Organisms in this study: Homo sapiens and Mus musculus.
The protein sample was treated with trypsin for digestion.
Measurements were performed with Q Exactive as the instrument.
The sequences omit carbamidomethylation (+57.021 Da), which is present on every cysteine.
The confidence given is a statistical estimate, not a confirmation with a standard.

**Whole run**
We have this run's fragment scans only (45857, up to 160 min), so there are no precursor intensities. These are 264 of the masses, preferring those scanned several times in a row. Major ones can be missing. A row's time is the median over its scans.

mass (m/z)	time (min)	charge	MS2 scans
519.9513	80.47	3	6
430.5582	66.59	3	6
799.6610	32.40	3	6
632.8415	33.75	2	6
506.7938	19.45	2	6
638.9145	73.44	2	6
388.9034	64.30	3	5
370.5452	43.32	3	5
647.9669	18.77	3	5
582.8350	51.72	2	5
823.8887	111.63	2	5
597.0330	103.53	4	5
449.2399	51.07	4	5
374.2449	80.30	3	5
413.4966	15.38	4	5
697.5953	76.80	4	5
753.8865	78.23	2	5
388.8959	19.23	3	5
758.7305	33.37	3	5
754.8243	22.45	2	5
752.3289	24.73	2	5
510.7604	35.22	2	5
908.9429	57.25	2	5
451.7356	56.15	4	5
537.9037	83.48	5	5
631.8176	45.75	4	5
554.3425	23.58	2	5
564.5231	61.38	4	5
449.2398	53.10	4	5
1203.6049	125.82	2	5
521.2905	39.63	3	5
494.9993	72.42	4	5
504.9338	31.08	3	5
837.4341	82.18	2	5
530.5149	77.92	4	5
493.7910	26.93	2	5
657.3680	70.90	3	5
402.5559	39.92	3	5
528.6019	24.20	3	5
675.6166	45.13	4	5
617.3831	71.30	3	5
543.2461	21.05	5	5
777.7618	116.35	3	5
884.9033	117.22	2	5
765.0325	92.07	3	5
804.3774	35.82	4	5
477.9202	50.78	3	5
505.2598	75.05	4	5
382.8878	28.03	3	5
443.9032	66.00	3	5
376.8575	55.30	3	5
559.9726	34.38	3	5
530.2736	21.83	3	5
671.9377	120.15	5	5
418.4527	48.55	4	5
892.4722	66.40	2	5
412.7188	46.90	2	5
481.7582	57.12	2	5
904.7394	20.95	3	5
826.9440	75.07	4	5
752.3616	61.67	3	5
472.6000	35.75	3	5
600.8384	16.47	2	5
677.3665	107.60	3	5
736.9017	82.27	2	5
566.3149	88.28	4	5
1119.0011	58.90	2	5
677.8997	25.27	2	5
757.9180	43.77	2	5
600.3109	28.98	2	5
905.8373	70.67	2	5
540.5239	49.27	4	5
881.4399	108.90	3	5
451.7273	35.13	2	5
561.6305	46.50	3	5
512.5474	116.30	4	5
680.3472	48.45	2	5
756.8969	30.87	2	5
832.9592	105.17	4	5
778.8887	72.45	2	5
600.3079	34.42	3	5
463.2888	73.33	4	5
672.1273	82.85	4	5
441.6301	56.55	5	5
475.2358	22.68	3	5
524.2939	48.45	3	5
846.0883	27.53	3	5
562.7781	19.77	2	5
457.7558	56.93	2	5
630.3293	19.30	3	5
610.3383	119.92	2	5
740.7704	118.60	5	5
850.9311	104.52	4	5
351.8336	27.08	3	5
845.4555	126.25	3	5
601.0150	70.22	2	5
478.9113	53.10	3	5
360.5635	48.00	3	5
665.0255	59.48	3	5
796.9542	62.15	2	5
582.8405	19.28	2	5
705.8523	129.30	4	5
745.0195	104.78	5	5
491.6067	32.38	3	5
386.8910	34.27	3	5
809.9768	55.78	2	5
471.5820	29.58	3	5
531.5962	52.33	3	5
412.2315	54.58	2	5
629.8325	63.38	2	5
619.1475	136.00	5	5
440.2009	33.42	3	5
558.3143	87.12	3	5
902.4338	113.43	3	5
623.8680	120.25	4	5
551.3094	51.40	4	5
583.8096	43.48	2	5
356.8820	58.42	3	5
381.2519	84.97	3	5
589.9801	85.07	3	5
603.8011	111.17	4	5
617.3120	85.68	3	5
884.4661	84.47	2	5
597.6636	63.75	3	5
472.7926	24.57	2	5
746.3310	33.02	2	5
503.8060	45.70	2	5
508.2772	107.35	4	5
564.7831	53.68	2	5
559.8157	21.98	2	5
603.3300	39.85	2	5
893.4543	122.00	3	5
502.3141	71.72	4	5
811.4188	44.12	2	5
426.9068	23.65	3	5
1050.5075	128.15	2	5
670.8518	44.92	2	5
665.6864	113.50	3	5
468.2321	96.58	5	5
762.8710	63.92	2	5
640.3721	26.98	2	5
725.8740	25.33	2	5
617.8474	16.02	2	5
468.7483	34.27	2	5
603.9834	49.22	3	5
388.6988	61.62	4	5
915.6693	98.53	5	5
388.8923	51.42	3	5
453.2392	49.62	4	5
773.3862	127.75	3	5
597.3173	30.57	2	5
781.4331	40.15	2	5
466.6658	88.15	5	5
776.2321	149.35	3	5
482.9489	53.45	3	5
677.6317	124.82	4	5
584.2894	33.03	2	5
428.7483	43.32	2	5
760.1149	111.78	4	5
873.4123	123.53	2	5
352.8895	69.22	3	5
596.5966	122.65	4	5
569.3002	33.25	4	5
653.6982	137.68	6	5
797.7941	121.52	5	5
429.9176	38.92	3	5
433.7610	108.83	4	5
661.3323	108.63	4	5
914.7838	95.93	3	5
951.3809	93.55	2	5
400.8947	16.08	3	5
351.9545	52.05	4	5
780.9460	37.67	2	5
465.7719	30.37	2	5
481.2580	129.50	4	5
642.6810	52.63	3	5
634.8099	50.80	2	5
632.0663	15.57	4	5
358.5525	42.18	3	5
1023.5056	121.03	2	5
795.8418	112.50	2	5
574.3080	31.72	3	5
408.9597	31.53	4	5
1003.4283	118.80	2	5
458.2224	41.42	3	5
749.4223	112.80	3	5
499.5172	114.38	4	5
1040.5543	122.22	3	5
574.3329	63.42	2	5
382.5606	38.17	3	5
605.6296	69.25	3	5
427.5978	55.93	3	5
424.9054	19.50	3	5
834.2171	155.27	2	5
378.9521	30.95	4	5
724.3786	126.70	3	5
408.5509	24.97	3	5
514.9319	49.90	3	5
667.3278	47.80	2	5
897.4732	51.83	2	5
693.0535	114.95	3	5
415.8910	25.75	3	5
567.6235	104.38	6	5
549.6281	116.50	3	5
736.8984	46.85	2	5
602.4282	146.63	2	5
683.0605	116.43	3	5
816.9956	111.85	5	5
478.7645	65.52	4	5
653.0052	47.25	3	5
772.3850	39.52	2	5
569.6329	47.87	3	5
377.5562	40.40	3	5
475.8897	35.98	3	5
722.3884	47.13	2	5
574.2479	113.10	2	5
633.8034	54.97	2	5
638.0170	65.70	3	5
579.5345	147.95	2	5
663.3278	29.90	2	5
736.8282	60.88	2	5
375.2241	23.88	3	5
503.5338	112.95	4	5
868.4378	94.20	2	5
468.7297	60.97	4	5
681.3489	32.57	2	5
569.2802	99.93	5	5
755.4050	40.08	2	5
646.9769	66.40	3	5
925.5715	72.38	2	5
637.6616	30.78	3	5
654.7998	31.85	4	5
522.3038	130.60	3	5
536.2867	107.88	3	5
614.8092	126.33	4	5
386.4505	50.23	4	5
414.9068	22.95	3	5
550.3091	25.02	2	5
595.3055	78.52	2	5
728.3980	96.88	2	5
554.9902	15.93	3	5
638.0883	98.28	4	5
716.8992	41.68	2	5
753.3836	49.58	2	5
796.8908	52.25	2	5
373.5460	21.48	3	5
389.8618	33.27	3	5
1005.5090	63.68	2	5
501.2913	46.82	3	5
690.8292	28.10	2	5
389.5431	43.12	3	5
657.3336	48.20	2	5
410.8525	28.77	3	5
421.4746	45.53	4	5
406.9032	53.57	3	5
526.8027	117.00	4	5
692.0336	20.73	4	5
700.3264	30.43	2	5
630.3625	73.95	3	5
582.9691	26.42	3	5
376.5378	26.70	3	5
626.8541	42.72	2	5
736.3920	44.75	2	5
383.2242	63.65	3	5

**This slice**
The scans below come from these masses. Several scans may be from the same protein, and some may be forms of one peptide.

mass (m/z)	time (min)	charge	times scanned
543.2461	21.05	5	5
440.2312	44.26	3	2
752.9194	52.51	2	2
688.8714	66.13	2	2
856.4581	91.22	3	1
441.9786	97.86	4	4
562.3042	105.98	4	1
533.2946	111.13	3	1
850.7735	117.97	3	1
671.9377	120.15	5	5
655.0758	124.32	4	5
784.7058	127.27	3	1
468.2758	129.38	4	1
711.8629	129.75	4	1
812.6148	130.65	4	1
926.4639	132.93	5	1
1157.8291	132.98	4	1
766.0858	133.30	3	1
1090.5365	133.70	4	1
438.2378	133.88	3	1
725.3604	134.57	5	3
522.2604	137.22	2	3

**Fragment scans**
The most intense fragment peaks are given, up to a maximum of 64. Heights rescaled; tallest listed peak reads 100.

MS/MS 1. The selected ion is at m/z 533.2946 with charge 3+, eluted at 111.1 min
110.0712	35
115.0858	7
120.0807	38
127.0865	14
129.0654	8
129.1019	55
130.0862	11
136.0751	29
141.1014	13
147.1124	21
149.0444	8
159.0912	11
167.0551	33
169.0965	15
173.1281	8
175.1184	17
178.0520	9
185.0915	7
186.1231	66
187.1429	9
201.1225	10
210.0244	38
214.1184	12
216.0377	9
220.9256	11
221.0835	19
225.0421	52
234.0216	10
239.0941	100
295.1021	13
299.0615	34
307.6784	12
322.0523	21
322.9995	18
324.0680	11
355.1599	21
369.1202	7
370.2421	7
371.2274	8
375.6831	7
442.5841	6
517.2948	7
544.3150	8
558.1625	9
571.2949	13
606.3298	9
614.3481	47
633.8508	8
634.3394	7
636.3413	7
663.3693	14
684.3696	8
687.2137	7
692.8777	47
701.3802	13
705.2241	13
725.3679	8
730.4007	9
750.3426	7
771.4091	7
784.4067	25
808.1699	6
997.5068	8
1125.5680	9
Top hit: NVLRWDLSPEQIK
P(correct): 0.99
Also possible: -
Assigned peaks:
mz,ion
147.11,y1
517.29,y4
614.35,y5
307.68,y5++
701.38,y6
636.34,y10++
692.88,y11++
214.12,b2
784.41,b6
129.10,y1-H2O
130.09,y1-NH3
370.24,y3-H2O
371.23,y3-NH3
186.12,a2
355.16,int PEQ
571.29,int LRWD
159.09,Imm-W

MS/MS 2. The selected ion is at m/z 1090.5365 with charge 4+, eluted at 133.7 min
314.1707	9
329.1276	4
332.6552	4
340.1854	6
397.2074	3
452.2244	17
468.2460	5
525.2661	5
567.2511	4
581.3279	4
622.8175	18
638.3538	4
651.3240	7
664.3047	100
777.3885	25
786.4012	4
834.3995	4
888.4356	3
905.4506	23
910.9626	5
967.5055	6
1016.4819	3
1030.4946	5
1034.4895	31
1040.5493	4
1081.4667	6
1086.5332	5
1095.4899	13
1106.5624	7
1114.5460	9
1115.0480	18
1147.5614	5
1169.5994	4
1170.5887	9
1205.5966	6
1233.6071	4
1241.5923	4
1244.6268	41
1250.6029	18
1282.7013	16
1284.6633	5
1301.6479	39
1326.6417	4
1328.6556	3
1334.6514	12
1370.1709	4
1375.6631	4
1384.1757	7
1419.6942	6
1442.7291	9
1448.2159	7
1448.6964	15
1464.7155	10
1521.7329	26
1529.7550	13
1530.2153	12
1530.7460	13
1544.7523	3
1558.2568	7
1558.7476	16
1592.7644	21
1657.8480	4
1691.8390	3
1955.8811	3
Top hit: IAEVDASVVREICSKYIYDQCPAVAGYGPIEQLPDYNR
P(correct): 0.99
Also possible: -
Assigned peaks:
mz,ion
452.22,y3
567.25,y4
664.30,y5
332.66,y5++
777.39,y6
905.45,y7
1034.49,y8
1244.63,y10
622.82,y10++
1301.65,y11
651.32,y11++
1464.72,y12
1521.73,y13
1592.76,y14
1691.84,y15
314.17,b3
1282.70,b12
1442.73,b13
1529.76,b14
1657.85,b15
910.96,b16++
967.51,b17++
1106.56,b19++
1170.59,b20++
1250.60,b21++
1334.65,b23++
1384.18,b24++
1419.69,b25++
1448.22,b26++
1558.26,b28++
1016.48,y8-H2O
1530.22,y26-H2O++
1241.59,b21-H2O++
1375.66,b24-NH3++
329.13,int CPA
340.19,int PIE
397.21,int GPIE
468.25,int PIEQ
581.33,int PIEQL
1530.75,b14 M+1
1558.75,b28++ M+1

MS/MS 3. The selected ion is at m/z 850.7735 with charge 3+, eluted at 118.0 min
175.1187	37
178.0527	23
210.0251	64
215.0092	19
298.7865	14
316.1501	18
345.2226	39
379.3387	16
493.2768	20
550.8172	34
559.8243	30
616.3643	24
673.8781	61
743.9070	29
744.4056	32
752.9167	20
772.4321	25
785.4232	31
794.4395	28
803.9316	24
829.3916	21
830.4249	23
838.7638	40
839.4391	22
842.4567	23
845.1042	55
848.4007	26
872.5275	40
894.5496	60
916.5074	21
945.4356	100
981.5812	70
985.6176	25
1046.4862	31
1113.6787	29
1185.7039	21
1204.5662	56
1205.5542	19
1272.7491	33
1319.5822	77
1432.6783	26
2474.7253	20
Top hit: NILRNALVSHLDGTTPVCEDIGR
P(correct): 0.90
Also possible: -
Assigned peaks:
mz,ion
175.12,y1
345.22,y3
848.40,y7
945.44,y8
1046.49,y9
1204.57,y11
1319.58,y12
1432.68,y13
894.55,b8
981.58,b9
559.82,b10++
616.36,b11++
673.88,b12++
752.92,b14++
550.82,b10-H2O++
743.91,b14-H2O++
744.41,b14-NH3++
794.44,b15-H2O++
845.10,p-NH3+++

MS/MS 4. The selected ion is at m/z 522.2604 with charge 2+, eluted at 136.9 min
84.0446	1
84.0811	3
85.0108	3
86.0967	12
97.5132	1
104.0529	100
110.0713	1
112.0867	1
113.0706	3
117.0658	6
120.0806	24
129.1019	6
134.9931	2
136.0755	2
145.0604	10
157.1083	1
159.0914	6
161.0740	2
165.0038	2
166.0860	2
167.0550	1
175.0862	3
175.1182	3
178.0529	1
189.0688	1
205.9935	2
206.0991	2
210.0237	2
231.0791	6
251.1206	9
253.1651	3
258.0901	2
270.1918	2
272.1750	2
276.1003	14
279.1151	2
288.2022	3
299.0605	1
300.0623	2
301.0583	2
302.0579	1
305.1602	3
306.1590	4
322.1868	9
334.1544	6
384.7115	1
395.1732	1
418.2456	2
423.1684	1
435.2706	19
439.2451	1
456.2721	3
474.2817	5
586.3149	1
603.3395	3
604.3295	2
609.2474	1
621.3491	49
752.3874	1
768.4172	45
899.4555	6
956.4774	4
Top hit: SGMFWLRF
P(correct): 0.99
Also possible: -
Assigned peaks:
mz,ion
166.09,y1
322.19,y2
435.27,y3
621.35,y4
768.42,y5
384.71,y5++
899.46,y6
956.48,y7
145.06,b2
276.10,b3
423.17,b4
609.25,b5
305.16,y2-NH3
418.25,y3-NH3
603.34,y4-H2O
258.09,b3-H2O
117.07,a2
395.17,a4
161.07,int GM-CO
189.07,int GM
251.12,int MF-CO
270.19,int LR
279.12,int MF
306.16,int FW-CO
334.15,int FW
456.27,int WLR
86.10,Imm-L/I
104.05,Imm-M
112.09,Imm-R-NH3
120.08,Imm-F
159.09,Imm-W

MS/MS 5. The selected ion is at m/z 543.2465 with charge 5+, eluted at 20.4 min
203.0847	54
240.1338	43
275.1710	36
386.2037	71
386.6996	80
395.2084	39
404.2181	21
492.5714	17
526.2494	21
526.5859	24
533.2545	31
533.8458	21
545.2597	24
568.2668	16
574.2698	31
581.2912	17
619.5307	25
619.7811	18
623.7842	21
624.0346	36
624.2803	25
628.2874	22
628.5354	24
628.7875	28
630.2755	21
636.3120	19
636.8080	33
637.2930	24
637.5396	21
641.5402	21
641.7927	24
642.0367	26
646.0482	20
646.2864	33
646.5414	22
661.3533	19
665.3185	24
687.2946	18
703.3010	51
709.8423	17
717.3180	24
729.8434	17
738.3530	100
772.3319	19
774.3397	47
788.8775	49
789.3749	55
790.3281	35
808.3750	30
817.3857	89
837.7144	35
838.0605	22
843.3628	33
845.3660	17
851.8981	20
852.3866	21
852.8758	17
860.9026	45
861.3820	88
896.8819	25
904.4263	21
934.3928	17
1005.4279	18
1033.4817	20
Top hit: unidentified

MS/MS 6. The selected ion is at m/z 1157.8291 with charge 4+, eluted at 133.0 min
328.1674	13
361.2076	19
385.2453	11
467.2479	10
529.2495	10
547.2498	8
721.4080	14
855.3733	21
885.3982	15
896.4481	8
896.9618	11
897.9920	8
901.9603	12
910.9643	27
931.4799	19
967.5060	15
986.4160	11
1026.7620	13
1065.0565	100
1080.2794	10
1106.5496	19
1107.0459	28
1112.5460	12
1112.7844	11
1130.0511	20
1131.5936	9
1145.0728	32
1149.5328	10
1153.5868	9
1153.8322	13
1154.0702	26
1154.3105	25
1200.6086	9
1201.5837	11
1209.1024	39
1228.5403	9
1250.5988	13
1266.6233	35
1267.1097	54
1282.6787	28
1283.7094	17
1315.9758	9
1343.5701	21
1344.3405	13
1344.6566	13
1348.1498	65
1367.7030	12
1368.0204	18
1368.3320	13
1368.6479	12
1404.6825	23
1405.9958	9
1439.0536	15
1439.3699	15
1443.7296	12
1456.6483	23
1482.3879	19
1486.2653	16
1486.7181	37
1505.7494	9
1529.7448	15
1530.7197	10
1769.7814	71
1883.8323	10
Relative to scan 2, the neutral mass is about 269.17 Da heavier. The peaks in common include scan 2's b14, b16++, b17++, b19++ and b21++. Moved by the same mass, divided by the ion's charge: scan 2's y3 to 721.41 (y5 here), y5++ to 467.25 (y7++ here).
Top hit: IAEVDASVVREICSKYIYDQCPAVAGYGPIEQLPDYNRIR
P(correct): 0.90
Also possible: -
Assigned peaks:
mz,ion
721.41,y5
361.21,y5++
467.25,y7++
931.48,y16++
1065.06,y19++
1145.07,y20++
1209.10,y21++
1266.62,y22++
1348.15,y23++
1404.68,y24++
1439.05,y37+++
1505.75,y39+++
1529.74,b14
910.96,b16++
967.51,b17++
1106.55,b19++
1250.60,b21++
901.96,b16-H2O++
1107.05,b19++ M+1
Likely co-fragmented peptide: MTLSNPSELDELMSEEAYEK/2 at m/z 1158.52, with b5 547.25, y7 855.37, y8 986.42, y10 1228.54, y11 1343.57, y12 1456.65, y15 1769.78

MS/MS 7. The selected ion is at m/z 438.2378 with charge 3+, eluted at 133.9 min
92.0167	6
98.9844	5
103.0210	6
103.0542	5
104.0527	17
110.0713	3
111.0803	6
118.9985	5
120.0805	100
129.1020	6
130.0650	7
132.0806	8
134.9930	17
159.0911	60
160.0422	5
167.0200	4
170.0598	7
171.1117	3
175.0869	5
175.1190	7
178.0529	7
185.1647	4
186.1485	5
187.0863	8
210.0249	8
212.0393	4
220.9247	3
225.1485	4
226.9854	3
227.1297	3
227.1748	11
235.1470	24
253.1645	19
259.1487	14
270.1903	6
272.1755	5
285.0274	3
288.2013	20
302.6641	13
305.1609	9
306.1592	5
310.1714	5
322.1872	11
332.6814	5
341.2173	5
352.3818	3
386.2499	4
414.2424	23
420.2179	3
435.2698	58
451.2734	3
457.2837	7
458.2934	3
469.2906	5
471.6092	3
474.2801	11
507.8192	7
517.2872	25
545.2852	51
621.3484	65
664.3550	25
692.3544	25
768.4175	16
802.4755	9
Compared with scan 4, the neutral mass is about 269.19 Da heavier. Shared peaks include scan 4's y2, y3, y4 and y5. Moved by the same mass: scan 4's b2 to 414.24 (b4 here), b3 to 545.29 (b5 here), b4 to 692.35 (b6 here).
Top hit: IRSGMFWLRF
P(correct): 0.99
Also possible: -
Assigned peaks:
mz,ion
322.19,y2
435.27,y3
621.35,y4
768.42,y5
270.19,b2
414.24,b4
545.29,b5
692.35,b6
305.16,y2-NH3
302.66,y4-NH3++
253.16,b2-NH3
386.25,a4
517.29,a5
664.36,a6
104.05,Imm-M
120.08,Imm-F
159.09,Imm-W

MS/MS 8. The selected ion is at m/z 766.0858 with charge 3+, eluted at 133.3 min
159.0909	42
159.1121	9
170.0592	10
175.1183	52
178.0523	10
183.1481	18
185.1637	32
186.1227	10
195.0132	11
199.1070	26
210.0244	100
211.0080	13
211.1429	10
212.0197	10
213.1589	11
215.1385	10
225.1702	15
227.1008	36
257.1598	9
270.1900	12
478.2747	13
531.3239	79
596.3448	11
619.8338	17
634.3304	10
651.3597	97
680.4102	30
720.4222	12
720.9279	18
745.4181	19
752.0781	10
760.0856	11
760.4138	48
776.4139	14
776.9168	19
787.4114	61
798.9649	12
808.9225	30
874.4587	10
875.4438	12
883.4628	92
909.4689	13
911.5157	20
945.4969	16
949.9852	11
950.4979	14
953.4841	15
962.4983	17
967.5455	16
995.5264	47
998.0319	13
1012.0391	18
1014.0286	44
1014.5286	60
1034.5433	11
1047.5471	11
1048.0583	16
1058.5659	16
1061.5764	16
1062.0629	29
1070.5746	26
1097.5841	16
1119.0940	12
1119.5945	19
Top hit: RIPLAEWESRIAEVDASVVR
P(correct): 0.99
Also possible: -
Assigned peaks:
mz,ion
175.12,y1
531.32,y5
745.42,y7
874.46,y8
945.50,y9
651.36,y12++
808.92,y14++
1014.03,y18++
1070.57,y19++
270.19,b2
680.41,b6
995.53,b8
619.83,b10++
776.41,b13++
883.46,b15++
962.50,b17++
1012.04,b18++
1061.58,b19++
257.16,y2-NH3
1062.06,y19-NH3++
953.48,b17-H2O++
760.09,p-H2O+++
760.41,p-NH3+++
183.15,int IP-CO
211.14,int IP
159.09,Imm-W
776.92,b13++ M+1
1014.53,y18++ M+1

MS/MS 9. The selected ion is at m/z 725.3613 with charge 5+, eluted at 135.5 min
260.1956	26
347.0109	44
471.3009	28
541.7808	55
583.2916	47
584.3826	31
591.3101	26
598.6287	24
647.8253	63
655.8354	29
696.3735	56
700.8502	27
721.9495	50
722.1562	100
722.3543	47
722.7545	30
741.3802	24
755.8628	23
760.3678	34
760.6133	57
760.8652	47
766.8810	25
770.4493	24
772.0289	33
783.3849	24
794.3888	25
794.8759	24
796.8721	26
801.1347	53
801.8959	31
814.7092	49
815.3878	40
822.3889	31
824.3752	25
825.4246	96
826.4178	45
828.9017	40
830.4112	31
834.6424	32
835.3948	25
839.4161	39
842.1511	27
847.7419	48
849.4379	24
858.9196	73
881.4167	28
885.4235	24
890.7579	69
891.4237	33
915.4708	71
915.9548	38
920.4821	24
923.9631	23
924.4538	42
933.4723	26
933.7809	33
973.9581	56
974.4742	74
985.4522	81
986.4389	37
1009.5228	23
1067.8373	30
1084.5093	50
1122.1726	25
Top hit: NRPGSALEKEVESMGAHLNAYSTREHTAYYIK
P(correct): 0.90
Also possible: -
Assigned peaks:
mz,ion
260.20,y2
801.90,y13++
858.92,y14++
915.47,y15++
814.71,y21+++
847.74,y22+++
890.76,y23+++
583.29,b6
696.37,b7
825.42,b8
541.78,b10++
591.31,b11++
655.84,b12++
828.90,b16++
598.63,b17+++
741.38,y6-NH3
755.86,b14-H2O++
721.95,p-NH3^5
722.16,p-NH3^5 M+1
722.35,p-NH3^5 M+2

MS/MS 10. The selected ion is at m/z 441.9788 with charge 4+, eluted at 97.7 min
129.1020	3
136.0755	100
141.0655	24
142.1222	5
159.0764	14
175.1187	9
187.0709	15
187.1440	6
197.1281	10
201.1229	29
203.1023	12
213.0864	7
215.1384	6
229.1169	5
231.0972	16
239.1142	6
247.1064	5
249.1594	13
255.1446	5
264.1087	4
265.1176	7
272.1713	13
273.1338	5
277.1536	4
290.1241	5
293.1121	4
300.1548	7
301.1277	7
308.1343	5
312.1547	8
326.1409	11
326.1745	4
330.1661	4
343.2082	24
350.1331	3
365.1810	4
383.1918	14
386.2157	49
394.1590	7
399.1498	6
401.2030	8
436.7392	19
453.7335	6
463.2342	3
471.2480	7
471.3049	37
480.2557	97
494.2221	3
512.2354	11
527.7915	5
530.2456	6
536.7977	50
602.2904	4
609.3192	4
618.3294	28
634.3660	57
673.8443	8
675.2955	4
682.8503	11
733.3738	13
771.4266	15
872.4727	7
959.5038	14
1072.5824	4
Top hit: ADLTEYLSTHYKAPR
P(correct): 0.99
Also possible: -
Assigned peaks:
mz,ion
175.12,y1
272.17,y2
343.21,y3
471.30,y4
634.37,y5
771.43,y6
386.22,y6++
872.47,y7
436.74,y7++
959.50,y8
480.26,y8++
1072.58,y9
536.80,y9++
618.33,y10++
682.85,y11++
733.37,y12++
187.07,b2
300.15,b3
401.20,b4
530.25,b5
255.14,y2-NH3
471.25,y8-H2O++
527.79,y9-H2O++
609.32,y10-H2O++
673.84,y11-H2O++
383.19,b4-H2O
512.24,b5-H2O
675.30,b6-H2O
159.08,a2
187.14,int LT-CO
197.13,int LT-H2O
201.12,int LS
203.10,int TE-CO
213.09,int TE-H2O
215.14,int LT
229.12,int DL
231.10,int TE
239.11,int TH
249.16,int YL-CO
265.12,int EY-CO
273.13,int HY-CO
277.15,int YL
293.11,int EY
301.13,int HY
312.15,int DLT-H2O
330.17,int DLT
394.16,int TEY
136.08,Imm-Y

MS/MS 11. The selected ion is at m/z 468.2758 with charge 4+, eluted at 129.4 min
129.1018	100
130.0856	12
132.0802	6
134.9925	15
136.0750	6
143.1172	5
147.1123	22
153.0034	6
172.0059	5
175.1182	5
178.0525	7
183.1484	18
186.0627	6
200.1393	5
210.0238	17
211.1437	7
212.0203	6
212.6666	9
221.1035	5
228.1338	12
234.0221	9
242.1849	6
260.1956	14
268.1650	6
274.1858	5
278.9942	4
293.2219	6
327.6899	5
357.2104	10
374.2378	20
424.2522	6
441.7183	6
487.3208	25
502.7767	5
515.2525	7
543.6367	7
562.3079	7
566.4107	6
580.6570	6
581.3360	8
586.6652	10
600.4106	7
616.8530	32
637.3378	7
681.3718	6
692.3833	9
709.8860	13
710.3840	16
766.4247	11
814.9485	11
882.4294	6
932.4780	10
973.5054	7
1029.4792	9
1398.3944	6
Top hit: LKPLGEAEREFILNLK
P(correct): 0.99
Also possible: -
Assigned peaks:
mz,ion
147.11,y1
260.20,y2
374.24,y3
487.32,y4
600.41,y5
581.34,y9++
616.85,y10++
681.37,y11++
709.89,y12++
766.42,y13++
814.95,y14++
543.64,y14+++
242.18,b2
562.31,b10++
692.38,b12++
129.10,y1-H2O
130.09,y1-NH3
357.21,y3-NH3
268.17,int PLG
710.38,y12++ M+1

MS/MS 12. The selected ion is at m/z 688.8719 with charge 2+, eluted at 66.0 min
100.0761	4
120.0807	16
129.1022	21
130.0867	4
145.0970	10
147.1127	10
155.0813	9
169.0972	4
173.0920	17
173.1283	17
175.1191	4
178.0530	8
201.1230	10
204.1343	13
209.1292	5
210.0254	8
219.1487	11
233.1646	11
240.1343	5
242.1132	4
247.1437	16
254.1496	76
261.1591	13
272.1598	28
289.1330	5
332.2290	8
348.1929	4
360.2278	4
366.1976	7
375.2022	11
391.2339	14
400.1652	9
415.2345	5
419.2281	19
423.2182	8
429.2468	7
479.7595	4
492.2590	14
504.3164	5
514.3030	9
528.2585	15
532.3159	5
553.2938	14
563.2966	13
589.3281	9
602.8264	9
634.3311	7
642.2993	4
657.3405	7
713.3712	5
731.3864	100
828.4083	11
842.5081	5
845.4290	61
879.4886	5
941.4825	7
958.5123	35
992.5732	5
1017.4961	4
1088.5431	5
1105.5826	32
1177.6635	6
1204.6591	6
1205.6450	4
Top hit: ATVFLNPAACKGK
P(correct): 0.99
Also possible: -
Assigned peaks:
mz,ion
147.11,y1
204.13,y2
332.23,y3
492.26,y4
563.30,y5
634.33,y6
731.39,y7
366.20,y7++
845.43,y8
423.22,y8++
958.51,y9
479.76,y9++
1105.58,y10
553.29,y10++
1204.66,y11
602.83,y11++
173.09,b2
272.16,b3
419.23,b4
532.32,b5
129.10,y1-H2O
130.09,y1-NH3
828.41,y8-NH3
941.48,y9-NH3
155.08,b2-H2O
254.15,b3-H2O
514.30,b5-H2O
145.10,a2
391.23,a4
504.32,a5
169.10,int PA
173.13,int TV-CO
201.12,int TV
219.15,int VF-CO
233.16,int FL-CO
240.13,int PAA
247.14,int VF
261.16,int FL
289.13,int CK
348.19,int TVF
360.23,int VFL
375.20,int FLN
400.17,int PAAC
528.26,int PAACK
120.08,Imm-F

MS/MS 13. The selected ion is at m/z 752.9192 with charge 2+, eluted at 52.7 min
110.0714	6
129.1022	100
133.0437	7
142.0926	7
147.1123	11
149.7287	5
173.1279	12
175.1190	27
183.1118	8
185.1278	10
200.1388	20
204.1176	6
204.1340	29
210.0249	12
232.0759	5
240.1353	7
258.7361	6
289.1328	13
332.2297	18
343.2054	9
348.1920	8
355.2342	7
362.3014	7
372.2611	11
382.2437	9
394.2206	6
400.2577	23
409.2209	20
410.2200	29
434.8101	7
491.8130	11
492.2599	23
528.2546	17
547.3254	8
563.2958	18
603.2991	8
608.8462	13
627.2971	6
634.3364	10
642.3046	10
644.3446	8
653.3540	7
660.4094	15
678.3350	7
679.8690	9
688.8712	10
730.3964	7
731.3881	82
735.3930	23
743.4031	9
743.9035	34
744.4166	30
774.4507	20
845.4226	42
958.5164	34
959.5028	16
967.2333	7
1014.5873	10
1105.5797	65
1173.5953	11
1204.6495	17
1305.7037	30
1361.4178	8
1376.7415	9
Relative to scan 12, this peptide measures about 128.09 Da heavier. The peaks in common include that scan's y4, y5, y6, y7, y8, y9, y10 and y11. Shifted by that mass: that scan's b3 to 400.26 (b4 here), b4 to 547.33 (b5 here), b5 to 660.41 (b6 here).
Top hit: KATVFLNPAACKGK
P(correct): 0.99
Also possible: -
Assigned peaks:
mz,ion
147.11,y1
204.13,y2
332.23,y3
492.26,y4
563.30,y5
634.34,y6
731.39,y7
845.42,y8
958.52,y9
1105.58,y10
1204.65,y11
1305.70,y12
653.35,y12++
1376.74,y13
688.87,y13++
200.14,b2
400.26,b4
547.33,b5
660.41,b6
774.45,b7
1173.60,b11
679.87,b13++
129.10,y1-H2O
644.34,y12-H2O++
183.11,b2-NH3
382.24,b4-H2O
372.26,a4
743.90,p-H2O++
744.42,p-NH3++
232.08,int AC
240.14,int PAA
289.13,int CK
348.19,int TVF
133.04,Imm-C(cam)

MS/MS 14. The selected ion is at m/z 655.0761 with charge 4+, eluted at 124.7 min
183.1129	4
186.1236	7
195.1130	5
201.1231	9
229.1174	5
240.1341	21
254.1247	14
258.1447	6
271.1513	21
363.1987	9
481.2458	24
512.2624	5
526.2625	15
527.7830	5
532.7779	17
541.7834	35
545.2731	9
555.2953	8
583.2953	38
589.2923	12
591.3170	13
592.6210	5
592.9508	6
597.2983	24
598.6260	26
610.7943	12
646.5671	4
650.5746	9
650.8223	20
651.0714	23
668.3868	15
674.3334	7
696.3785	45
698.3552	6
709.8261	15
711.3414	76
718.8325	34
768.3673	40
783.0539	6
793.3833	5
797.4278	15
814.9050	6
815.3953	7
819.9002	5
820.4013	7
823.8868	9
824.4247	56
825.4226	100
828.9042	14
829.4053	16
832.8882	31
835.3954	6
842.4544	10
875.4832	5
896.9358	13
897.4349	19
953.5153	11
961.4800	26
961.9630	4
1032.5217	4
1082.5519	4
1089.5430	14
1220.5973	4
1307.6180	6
Against scan 9, the neutral mass is about 1005.49 Da lighter. The peaks in common include that scan's b6, b7, b8, b10++, b11++, b16++ and b17+++.
Top hit: NRPGSALEKEVESMGAHLNAYSTR
P(correct): 0.99
Also possible: -
Assigned peaks:
mz,ion
363.20,y3
526.26,y4
597.30,y5
711.34,y6
824.42,y7
961.48,y8
481.25,y8++
1032.52,y9
1089.54,y10
545.27,y10++
610.79,y11++
1307.62,y12
718.83,y13++
768.37,y14++
832.89,y15++
896.94,y16++
783.05,y22+++
271.15,b2
512.26,b5
583.30,b6
696.38,b7
825.42,b8
953.52,b9
1082.55,b10
541.78,b10++
591.32,b11++
793.38,b15++
828.90,b16++
897.43,b17++
598.63,b17+++
674.33,b19+++
709.83,y13-H2O++
823.89,y15-H2O++
254.12,b2-NH3
532.78,b10-H2O++
819.90,b16-H2O++
555.30,a6
668.39,a7
797.43,a8
650.57,p-H2O++++
650.82,p-NH3++++
201.12,int EV-CO
229.12,int EV
240.13,int EK-H2O
258.14,int EK
651.07,p-NH3++++ M+1
820.40,b16-H2O++ M+1
829.41,b16++ M+1

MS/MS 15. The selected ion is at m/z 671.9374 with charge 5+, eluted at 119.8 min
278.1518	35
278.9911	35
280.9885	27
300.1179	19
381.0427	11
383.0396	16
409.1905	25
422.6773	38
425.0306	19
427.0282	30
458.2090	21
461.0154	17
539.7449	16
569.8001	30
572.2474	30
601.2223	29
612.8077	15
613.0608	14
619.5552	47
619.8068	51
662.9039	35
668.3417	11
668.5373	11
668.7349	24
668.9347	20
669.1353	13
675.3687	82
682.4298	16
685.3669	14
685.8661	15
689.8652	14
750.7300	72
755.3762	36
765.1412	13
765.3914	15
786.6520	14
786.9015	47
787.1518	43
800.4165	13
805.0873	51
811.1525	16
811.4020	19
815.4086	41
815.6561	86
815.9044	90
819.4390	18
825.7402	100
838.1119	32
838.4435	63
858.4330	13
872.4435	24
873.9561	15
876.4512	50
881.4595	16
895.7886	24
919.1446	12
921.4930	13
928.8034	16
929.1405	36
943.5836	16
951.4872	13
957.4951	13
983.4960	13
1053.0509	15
Top hit: PDSWDKDVYPEPPRRTPVQPNPIVYMMK
P(correct): 0.99
Also possible: -
Assigned peaks:
mz,ion
278.15,y2
409.19,y3
572.25,y4
881.46,y7
675.37,y17+++
750.73,y19+++
805.09,y20+++
838.11,y21+++
876.45,y22+++
919.14,y23+++
957.50,y24+++
300.12,b3
601.22,b5
422.68,b7++
755.38,b19+++
825.74,b21+++
895.79,b23+++
928.80,b24+++
668.34,p-H2O^5
668.54,p-NH3^5
668.73,p-NH3^5 M+1
668.93,p-NH3^5 M+2
669.14,p-NH3^5 M+3
838.44,y21+++ M+1
929.14,b24+++ M+1

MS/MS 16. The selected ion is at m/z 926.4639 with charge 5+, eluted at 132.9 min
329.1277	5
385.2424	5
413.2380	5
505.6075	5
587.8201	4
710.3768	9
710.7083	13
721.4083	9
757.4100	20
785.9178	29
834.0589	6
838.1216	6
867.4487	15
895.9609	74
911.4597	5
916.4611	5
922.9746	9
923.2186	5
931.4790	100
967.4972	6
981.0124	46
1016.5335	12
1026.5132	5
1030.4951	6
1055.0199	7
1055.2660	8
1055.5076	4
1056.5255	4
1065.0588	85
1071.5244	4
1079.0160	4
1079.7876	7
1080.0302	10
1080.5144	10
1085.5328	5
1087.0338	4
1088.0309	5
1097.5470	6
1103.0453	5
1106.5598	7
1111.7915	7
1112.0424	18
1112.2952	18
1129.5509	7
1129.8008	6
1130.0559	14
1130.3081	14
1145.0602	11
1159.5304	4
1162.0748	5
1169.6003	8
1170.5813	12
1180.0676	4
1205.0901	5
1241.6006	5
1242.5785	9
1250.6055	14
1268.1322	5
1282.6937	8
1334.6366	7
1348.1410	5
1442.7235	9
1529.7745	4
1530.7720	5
The same neutral mass as scan 6, at another charge and at about the same time. Recurring here: scan 6's b17++, b19++, b21++, y5, y16++, y19++, y20++ and y23++.
Top hit: IAEVDASVVREICSKYIYDQCPAVAGYGPIEQLPDYNRIR
P(correct): 0.90
Also possible: -
Assigned peaks:
mz,ion
721.41,y5
587.82,y9++
757.41,y12++
785.92,y13++
867.45,y14++
895.96,y15++
931.48,y16++
981.01,y17++
1016.53,y18++
1065.06,y19++
710.38,y19+++
1145.06,y20++
1348.14,y23++
413.24,b4
1169.60,b11
1282.69,b12
1442.72,b13
1529.77,b14
967.50,b17++
1106.56,b19++
1170.58,b20++
1250.61,b21++
834.06,b21+++
1334.64,b23++
1071.52,b29+++
916.46,y7-NH3
922.97,y16-NH3++
1097.55,b19-H2O++
1162.07,b20-NH3++
1241.60,b21-H2O++
385.24,a4
329.13,int CPA
710.71,y19+++ M+1
1530.77,b14 M+1

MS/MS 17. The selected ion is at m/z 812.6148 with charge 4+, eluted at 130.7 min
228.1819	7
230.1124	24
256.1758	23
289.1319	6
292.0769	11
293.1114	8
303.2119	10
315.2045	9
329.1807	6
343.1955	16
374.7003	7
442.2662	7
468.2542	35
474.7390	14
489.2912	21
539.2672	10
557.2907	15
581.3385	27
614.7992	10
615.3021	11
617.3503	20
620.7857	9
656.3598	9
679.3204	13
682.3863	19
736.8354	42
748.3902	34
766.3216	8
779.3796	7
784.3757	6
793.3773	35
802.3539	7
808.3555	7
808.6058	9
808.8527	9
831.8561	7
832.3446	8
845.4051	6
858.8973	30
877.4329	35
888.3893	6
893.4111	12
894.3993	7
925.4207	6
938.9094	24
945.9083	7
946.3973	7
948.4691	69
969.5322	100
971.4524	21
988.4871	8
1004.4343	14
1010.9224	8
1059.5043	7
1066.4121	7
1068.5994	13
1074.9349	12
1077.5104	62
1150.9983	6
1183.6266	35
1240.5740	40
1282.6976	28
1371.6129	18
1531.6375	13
Top hit: RVPDITECKEEDIMCMYEAEMQWKR
P(correct): 0.99
Also possible: -
Assigned peaks:
mz,ion
303.21,y2
489.29,y3
617.35,y4
748.39,y5
374.70,y5++
877.43,y6
948.47,y7
474.74,y7++
1077.51,y8
1240.57,y9
620.79,y9++
1371.61,y10
1531.64,y11
766.32,y11++
831.86,y12++
888.39,y13++
945.91,y14++
1074.93,y16++
256.18,b2
468.25,b4
581.34,b5
682.39,b6
971.45,b8
614.80,b10++
679.32,b11++
736.84,b12++
793.38,b13++
858.90,b14++
938.91,b15++
1004.43,b16++
1059.50,y8-H2O
784.38,b13-H2O++
228.18,a2
808.36,p-NH3++++
289.13,int CK
292.08,int MC
293.11,int YE
615.30,b10++ M+1
808.61,p-NH3++++ M+1
808.85,p-NH3++++ M+2
Likely co-fragmented peptide: TGAIVDVPVGEELLGR/2 at m/z 812.95, with b3 230.11, b4 343.20, b5 442.27, b6 557.29, b7 656.36, y9 969.53, y10 1068.60, y11 1183.63, y12 1282.70

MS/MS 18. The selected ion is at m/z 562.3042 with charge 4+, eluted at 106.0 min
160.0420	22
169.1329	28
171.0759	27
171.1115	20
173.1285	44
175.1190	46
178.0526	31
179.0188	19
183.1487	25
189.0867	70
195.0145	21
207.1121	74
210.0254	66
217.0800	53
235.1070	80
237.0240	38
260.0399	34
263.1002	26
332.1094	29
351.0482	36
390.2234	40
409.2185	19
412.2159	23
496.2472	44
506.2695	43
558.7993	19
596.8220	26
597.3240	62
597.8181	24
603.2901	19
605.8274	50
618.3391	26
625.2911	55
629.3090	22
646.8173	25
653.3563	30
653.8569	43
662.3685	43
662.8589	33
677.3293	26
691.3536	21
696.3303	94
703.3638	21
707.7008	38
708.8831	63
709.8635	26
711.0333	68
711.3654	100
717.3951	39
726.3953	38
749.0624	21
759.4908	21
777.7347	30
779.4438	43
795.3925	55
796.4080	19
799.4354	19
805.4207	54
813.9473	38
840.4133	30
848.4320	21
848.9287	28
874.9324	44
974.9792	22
Top hit: QKASGDSARPVLLQVAESAYR
P(correct): 0.90
Also possible: -
Assigned peaks:
mz,ion
175.12,y1
409.22,y3
496.25,y4
625.29,y5
696.33,y6
795.39,y7
605.83,b12++
662.37,b13++
726.40,b14++
691.35,b20+++
596.82,b12-H2O++
597.32,b12-NH3++
653.36,b13-H2O++
653.86,b13-NH3++
717.40,b14-H2O++

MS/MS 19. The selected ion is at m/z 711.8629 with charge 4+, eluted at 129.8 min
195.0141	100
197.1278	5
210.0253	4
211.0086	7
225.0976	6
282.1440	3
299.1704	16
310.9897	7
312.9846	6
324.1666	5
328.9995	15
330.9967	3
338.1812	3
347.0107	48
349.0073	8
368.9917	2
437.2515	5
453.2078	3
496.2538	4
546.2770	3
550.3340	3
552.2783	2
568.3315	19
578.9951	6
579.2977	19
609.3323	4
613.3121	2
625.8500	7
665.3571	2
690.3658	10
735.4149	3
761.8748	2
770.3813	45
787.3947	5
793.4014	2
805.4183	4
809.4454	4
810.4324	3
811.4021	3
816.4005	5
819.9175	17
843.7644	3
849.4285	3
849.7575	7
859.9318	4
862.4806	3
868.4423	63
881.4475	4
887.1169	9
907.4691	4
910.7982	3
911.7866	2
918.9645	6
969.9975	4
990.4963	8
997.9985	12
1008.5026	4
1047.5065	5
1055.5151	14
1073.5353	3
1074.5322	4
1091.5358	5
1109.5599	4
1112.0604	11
Top hit: NALVSHLDGTTPVCEDIGRSLLTYGR
P(correct): 0.99
Also possible: -
Assigned peaks:
mz,ion
496.25,y4
609.33,y5
809.45,y7
568.33,y10++
625.85,y11++
690.37,y12++
770.38,y13++
819.92,y14++
868.44,y15++
579.30,y15+++
918.96,y16++
998.00,y18++
1055.52,y19++
1112.06,y20++
787.39,y21+++
816.40,y22+++
849.43,y23+++
887.12,y24+++
910.80,y25+++
299.17,b3
735.41,b7
907.47,b9
1008.50,b10
1109.56,b11
761.87,y13-NH3++
811.40,y14-NH3++
859.93,y15-NH3++
282.14,b3-NH3
990.50,b10-H2O
1091.54,b11-H2O
546.28,b11-H2O++
197.13,int PV
225.10,int SH
324.17,int VSH
338.18,int SHL
437.25,int LVSH
453.21,int SHLD
849.76,y23+++ M+1

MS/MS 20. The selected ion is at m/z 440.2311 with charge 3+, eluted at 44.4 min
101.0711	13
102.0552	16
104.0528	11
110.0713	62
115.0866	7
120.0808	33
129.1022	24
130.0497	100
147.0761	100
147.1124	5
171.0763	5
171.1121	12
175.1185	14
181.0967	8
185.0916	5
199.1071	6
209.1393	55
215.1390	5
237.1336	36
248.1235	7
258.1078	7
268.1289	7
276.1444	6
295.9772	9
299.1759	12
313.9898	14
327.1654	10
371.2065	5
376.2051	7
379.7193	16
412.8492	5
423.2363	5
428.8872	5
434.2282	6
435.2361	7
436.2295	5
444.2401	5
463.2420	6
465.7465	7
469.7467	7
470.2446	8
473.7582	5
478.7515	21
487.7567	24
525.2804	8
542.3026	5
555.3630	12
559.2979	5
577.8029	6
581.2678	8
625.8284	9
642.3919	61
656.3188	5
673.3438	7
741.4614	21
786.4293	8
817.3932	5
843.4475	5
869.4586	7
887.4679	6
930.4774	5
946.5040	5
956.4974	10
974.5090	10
Top hit: KREQMLTSPTQ
P(correct): 0.99
Also possible: -
Assigned peaks:
mz,ion
147.08,y1
248.12,y2
542.30,b4
673.34,b5
786.43,b6
887.47,b7
444.24,b7++
974.51,b8
487.76,b8++
130.05,y1-NH3
327.17,y3-H2O
525.28,b4-NH3
656.32,b5-NH3
869.46,b7-H2O
435.24,b7-H2O++
956.50,b8-H2O
478.75,b8-H2O++
577.80,b10-H2O++
434.23,p-H2O+++
101.07,Imm-Q
102.06,Imm-E
104.05,Imm-M

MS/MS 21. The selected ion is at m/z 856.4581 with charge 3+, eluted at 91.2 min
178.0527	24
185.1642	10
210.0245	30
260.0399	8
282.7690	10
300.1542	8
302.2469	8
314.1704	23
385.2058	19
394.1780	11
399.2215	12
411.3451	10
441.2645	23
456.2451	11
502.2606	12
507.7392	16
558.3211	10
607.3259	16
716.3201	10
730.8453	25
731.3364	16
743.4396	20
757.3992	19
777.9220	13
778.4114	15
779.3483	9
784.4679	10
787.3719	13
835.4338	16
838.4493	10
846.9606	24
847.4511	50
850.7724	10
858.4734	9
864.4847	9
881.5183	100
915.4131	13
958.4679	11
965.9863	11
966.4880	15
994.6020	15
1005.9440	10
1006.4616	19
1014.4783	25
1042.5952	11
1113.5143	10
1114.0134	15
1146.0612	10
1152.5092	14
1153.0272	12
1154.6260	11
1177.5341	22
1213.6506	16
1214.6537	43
Top hit: RAACQEAQVFGNQLIPPNAQVKK
P(correct): 0.90
Also possible: -
Assigned peaks:
mz,ion
784.47,y7
881.52,y8
441.26,y8++
994.60,y9
716.32,b6
394.18,b7++
915.41,b8
1014.48,b9
507.74,b9++
730.85,b13++
787.37,b14++
864.48,y8-NH3
850.77,p-NH3+++

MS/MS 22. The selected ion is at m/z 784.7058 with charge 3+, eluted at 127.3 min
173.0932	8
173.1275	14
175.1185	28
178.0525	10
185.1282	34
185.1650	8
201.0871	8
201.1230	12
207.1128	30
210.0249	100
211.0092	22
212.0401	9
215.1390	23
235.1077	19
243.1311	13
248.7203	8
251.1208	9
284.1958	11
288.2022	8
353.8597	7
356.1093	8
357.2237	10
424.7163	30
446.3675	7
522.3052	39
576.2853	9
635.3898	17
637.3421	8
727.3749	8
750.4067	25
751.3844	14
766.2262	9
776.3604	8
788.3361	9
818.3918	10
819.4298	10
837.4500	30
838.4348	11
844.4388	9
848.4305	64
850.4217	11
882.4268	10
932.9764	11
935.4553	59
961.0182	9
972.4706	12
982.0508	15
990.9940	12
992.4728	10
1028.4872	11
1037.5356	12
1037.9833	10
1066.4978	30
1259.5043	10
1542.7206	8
Top hit: YASIEKNGEFFMSPNDFVTR
P(correct): 0.90
Also possible: -
Assigned peaks:
mz,ion
175.12,y1
522.31,y4
637.34,y5
751.38,y6
848.43,y7
424.72,y7++
935.46,y8
1066.50,y9
235.11,b2
992.47,b9
357.22,y3-H2O
207.11,a2

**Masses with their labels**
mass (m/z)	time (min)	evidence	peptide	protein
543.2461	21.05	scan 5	unassigned	-
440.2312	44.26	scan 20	KREQMLTSPTQ	AGK
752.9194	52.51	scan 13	KATVFLNPAACKGK	AGK
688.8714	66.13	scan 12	ATVFLNPAACKGK	AGK
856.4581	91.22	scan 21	RAACQEAQVFGNQLIPPNAQVKK	AGK
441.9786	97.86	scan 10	ADLTEYLSTHYKAPR	UQCRC1
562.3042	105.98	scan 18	QKASGDSARPVLLQVAESAYR	SLC25A13
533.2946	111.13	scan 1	NVLRWDLSPEQIK	NLN
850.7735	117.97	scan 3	NILRNALVSHLDGTTPVCEDIGR	UQCRC1
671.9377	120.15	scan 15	PDSWDKDVYPEPPRRTPVQPNPIVYMMK	NDUFB10
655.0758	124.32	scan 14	NRPGSALEKEVESMGAHLNAYSTR	UQCRC1
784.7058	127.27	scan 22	YASIEKNGEFFMSPNDFVTR	SLC25A13
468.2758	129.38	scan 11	LKPLGEAEREFILNLK	NLN
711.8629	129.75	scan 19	NALVSHLDGTTPVCEDIGRSLLTYGR	UQCRC1
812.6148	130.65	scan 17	RVPDITECKEEDIMCMYEAEMQWKR	NDUFB10
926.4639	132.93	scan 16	IAEVDASVVREICSKYIYDQCPAVAGYGPIEQLPDYNRIR	UQCRC1
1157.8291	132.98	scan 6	IAEVDASVVREICSKYIYDQCPAVAGYGPIEQLPDYNRIR	UQCRC1
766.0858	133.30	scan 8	RIPLAEWESRIAEVDASVVR	UQCRC1
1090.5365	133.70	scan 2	IAEVDASVVREICSKYIYDQCPAVAGYGPIEQLPDYNR	UQCRC1
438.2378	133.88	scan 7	IRSGMFWLRF	UQCRC1
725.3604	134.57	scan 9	NRPGSALEKEVESMGAHLNAYSTREHTAYYIK	UQCRC1
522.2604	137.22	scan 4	SGMFWLRF	UQCRC1

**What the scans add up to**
- Scans 1 and 11: 2 peptides of Neurolysin, mitochondrial (NLN, Q9BYT8). These scans cover residues 46-58 and 326-341 of its 704 residues.
- Scans 2, 3, 4, 6, 7, 8, 9, 10, 14, 16 and 19: 10 peptides of Cytochrome b-c1 complex subunit 1, mitochondrial (UQCRC1, P31930). These scans cover residues 103-134, 214-228 and 393-480 of its 480 residues.
- Scans 12, 13, 20 and 21: 4 peptides of Acylglycerol kinase, mitochondrial (AGK, Q53H12). These scans cover residues 40-75 and 412-422 of its 422 residues.
- Scans 15 and 17: 2 peptides of NADH dehydrogenase [ubiquinone] 1 beta subcomplex subunit 10 (NDUFB10, O96000). These scans cover residues 2-29 and 64-88 of its 172 residues.
- Scans 18 and 22: 2 peptides of Electrogenic aspartate/glutamate antiporter SLC25A13, mitochondrial (SLC25A13, Q9UJS0). These scans cover residues 24-43 and 311-331 of its 675 residues.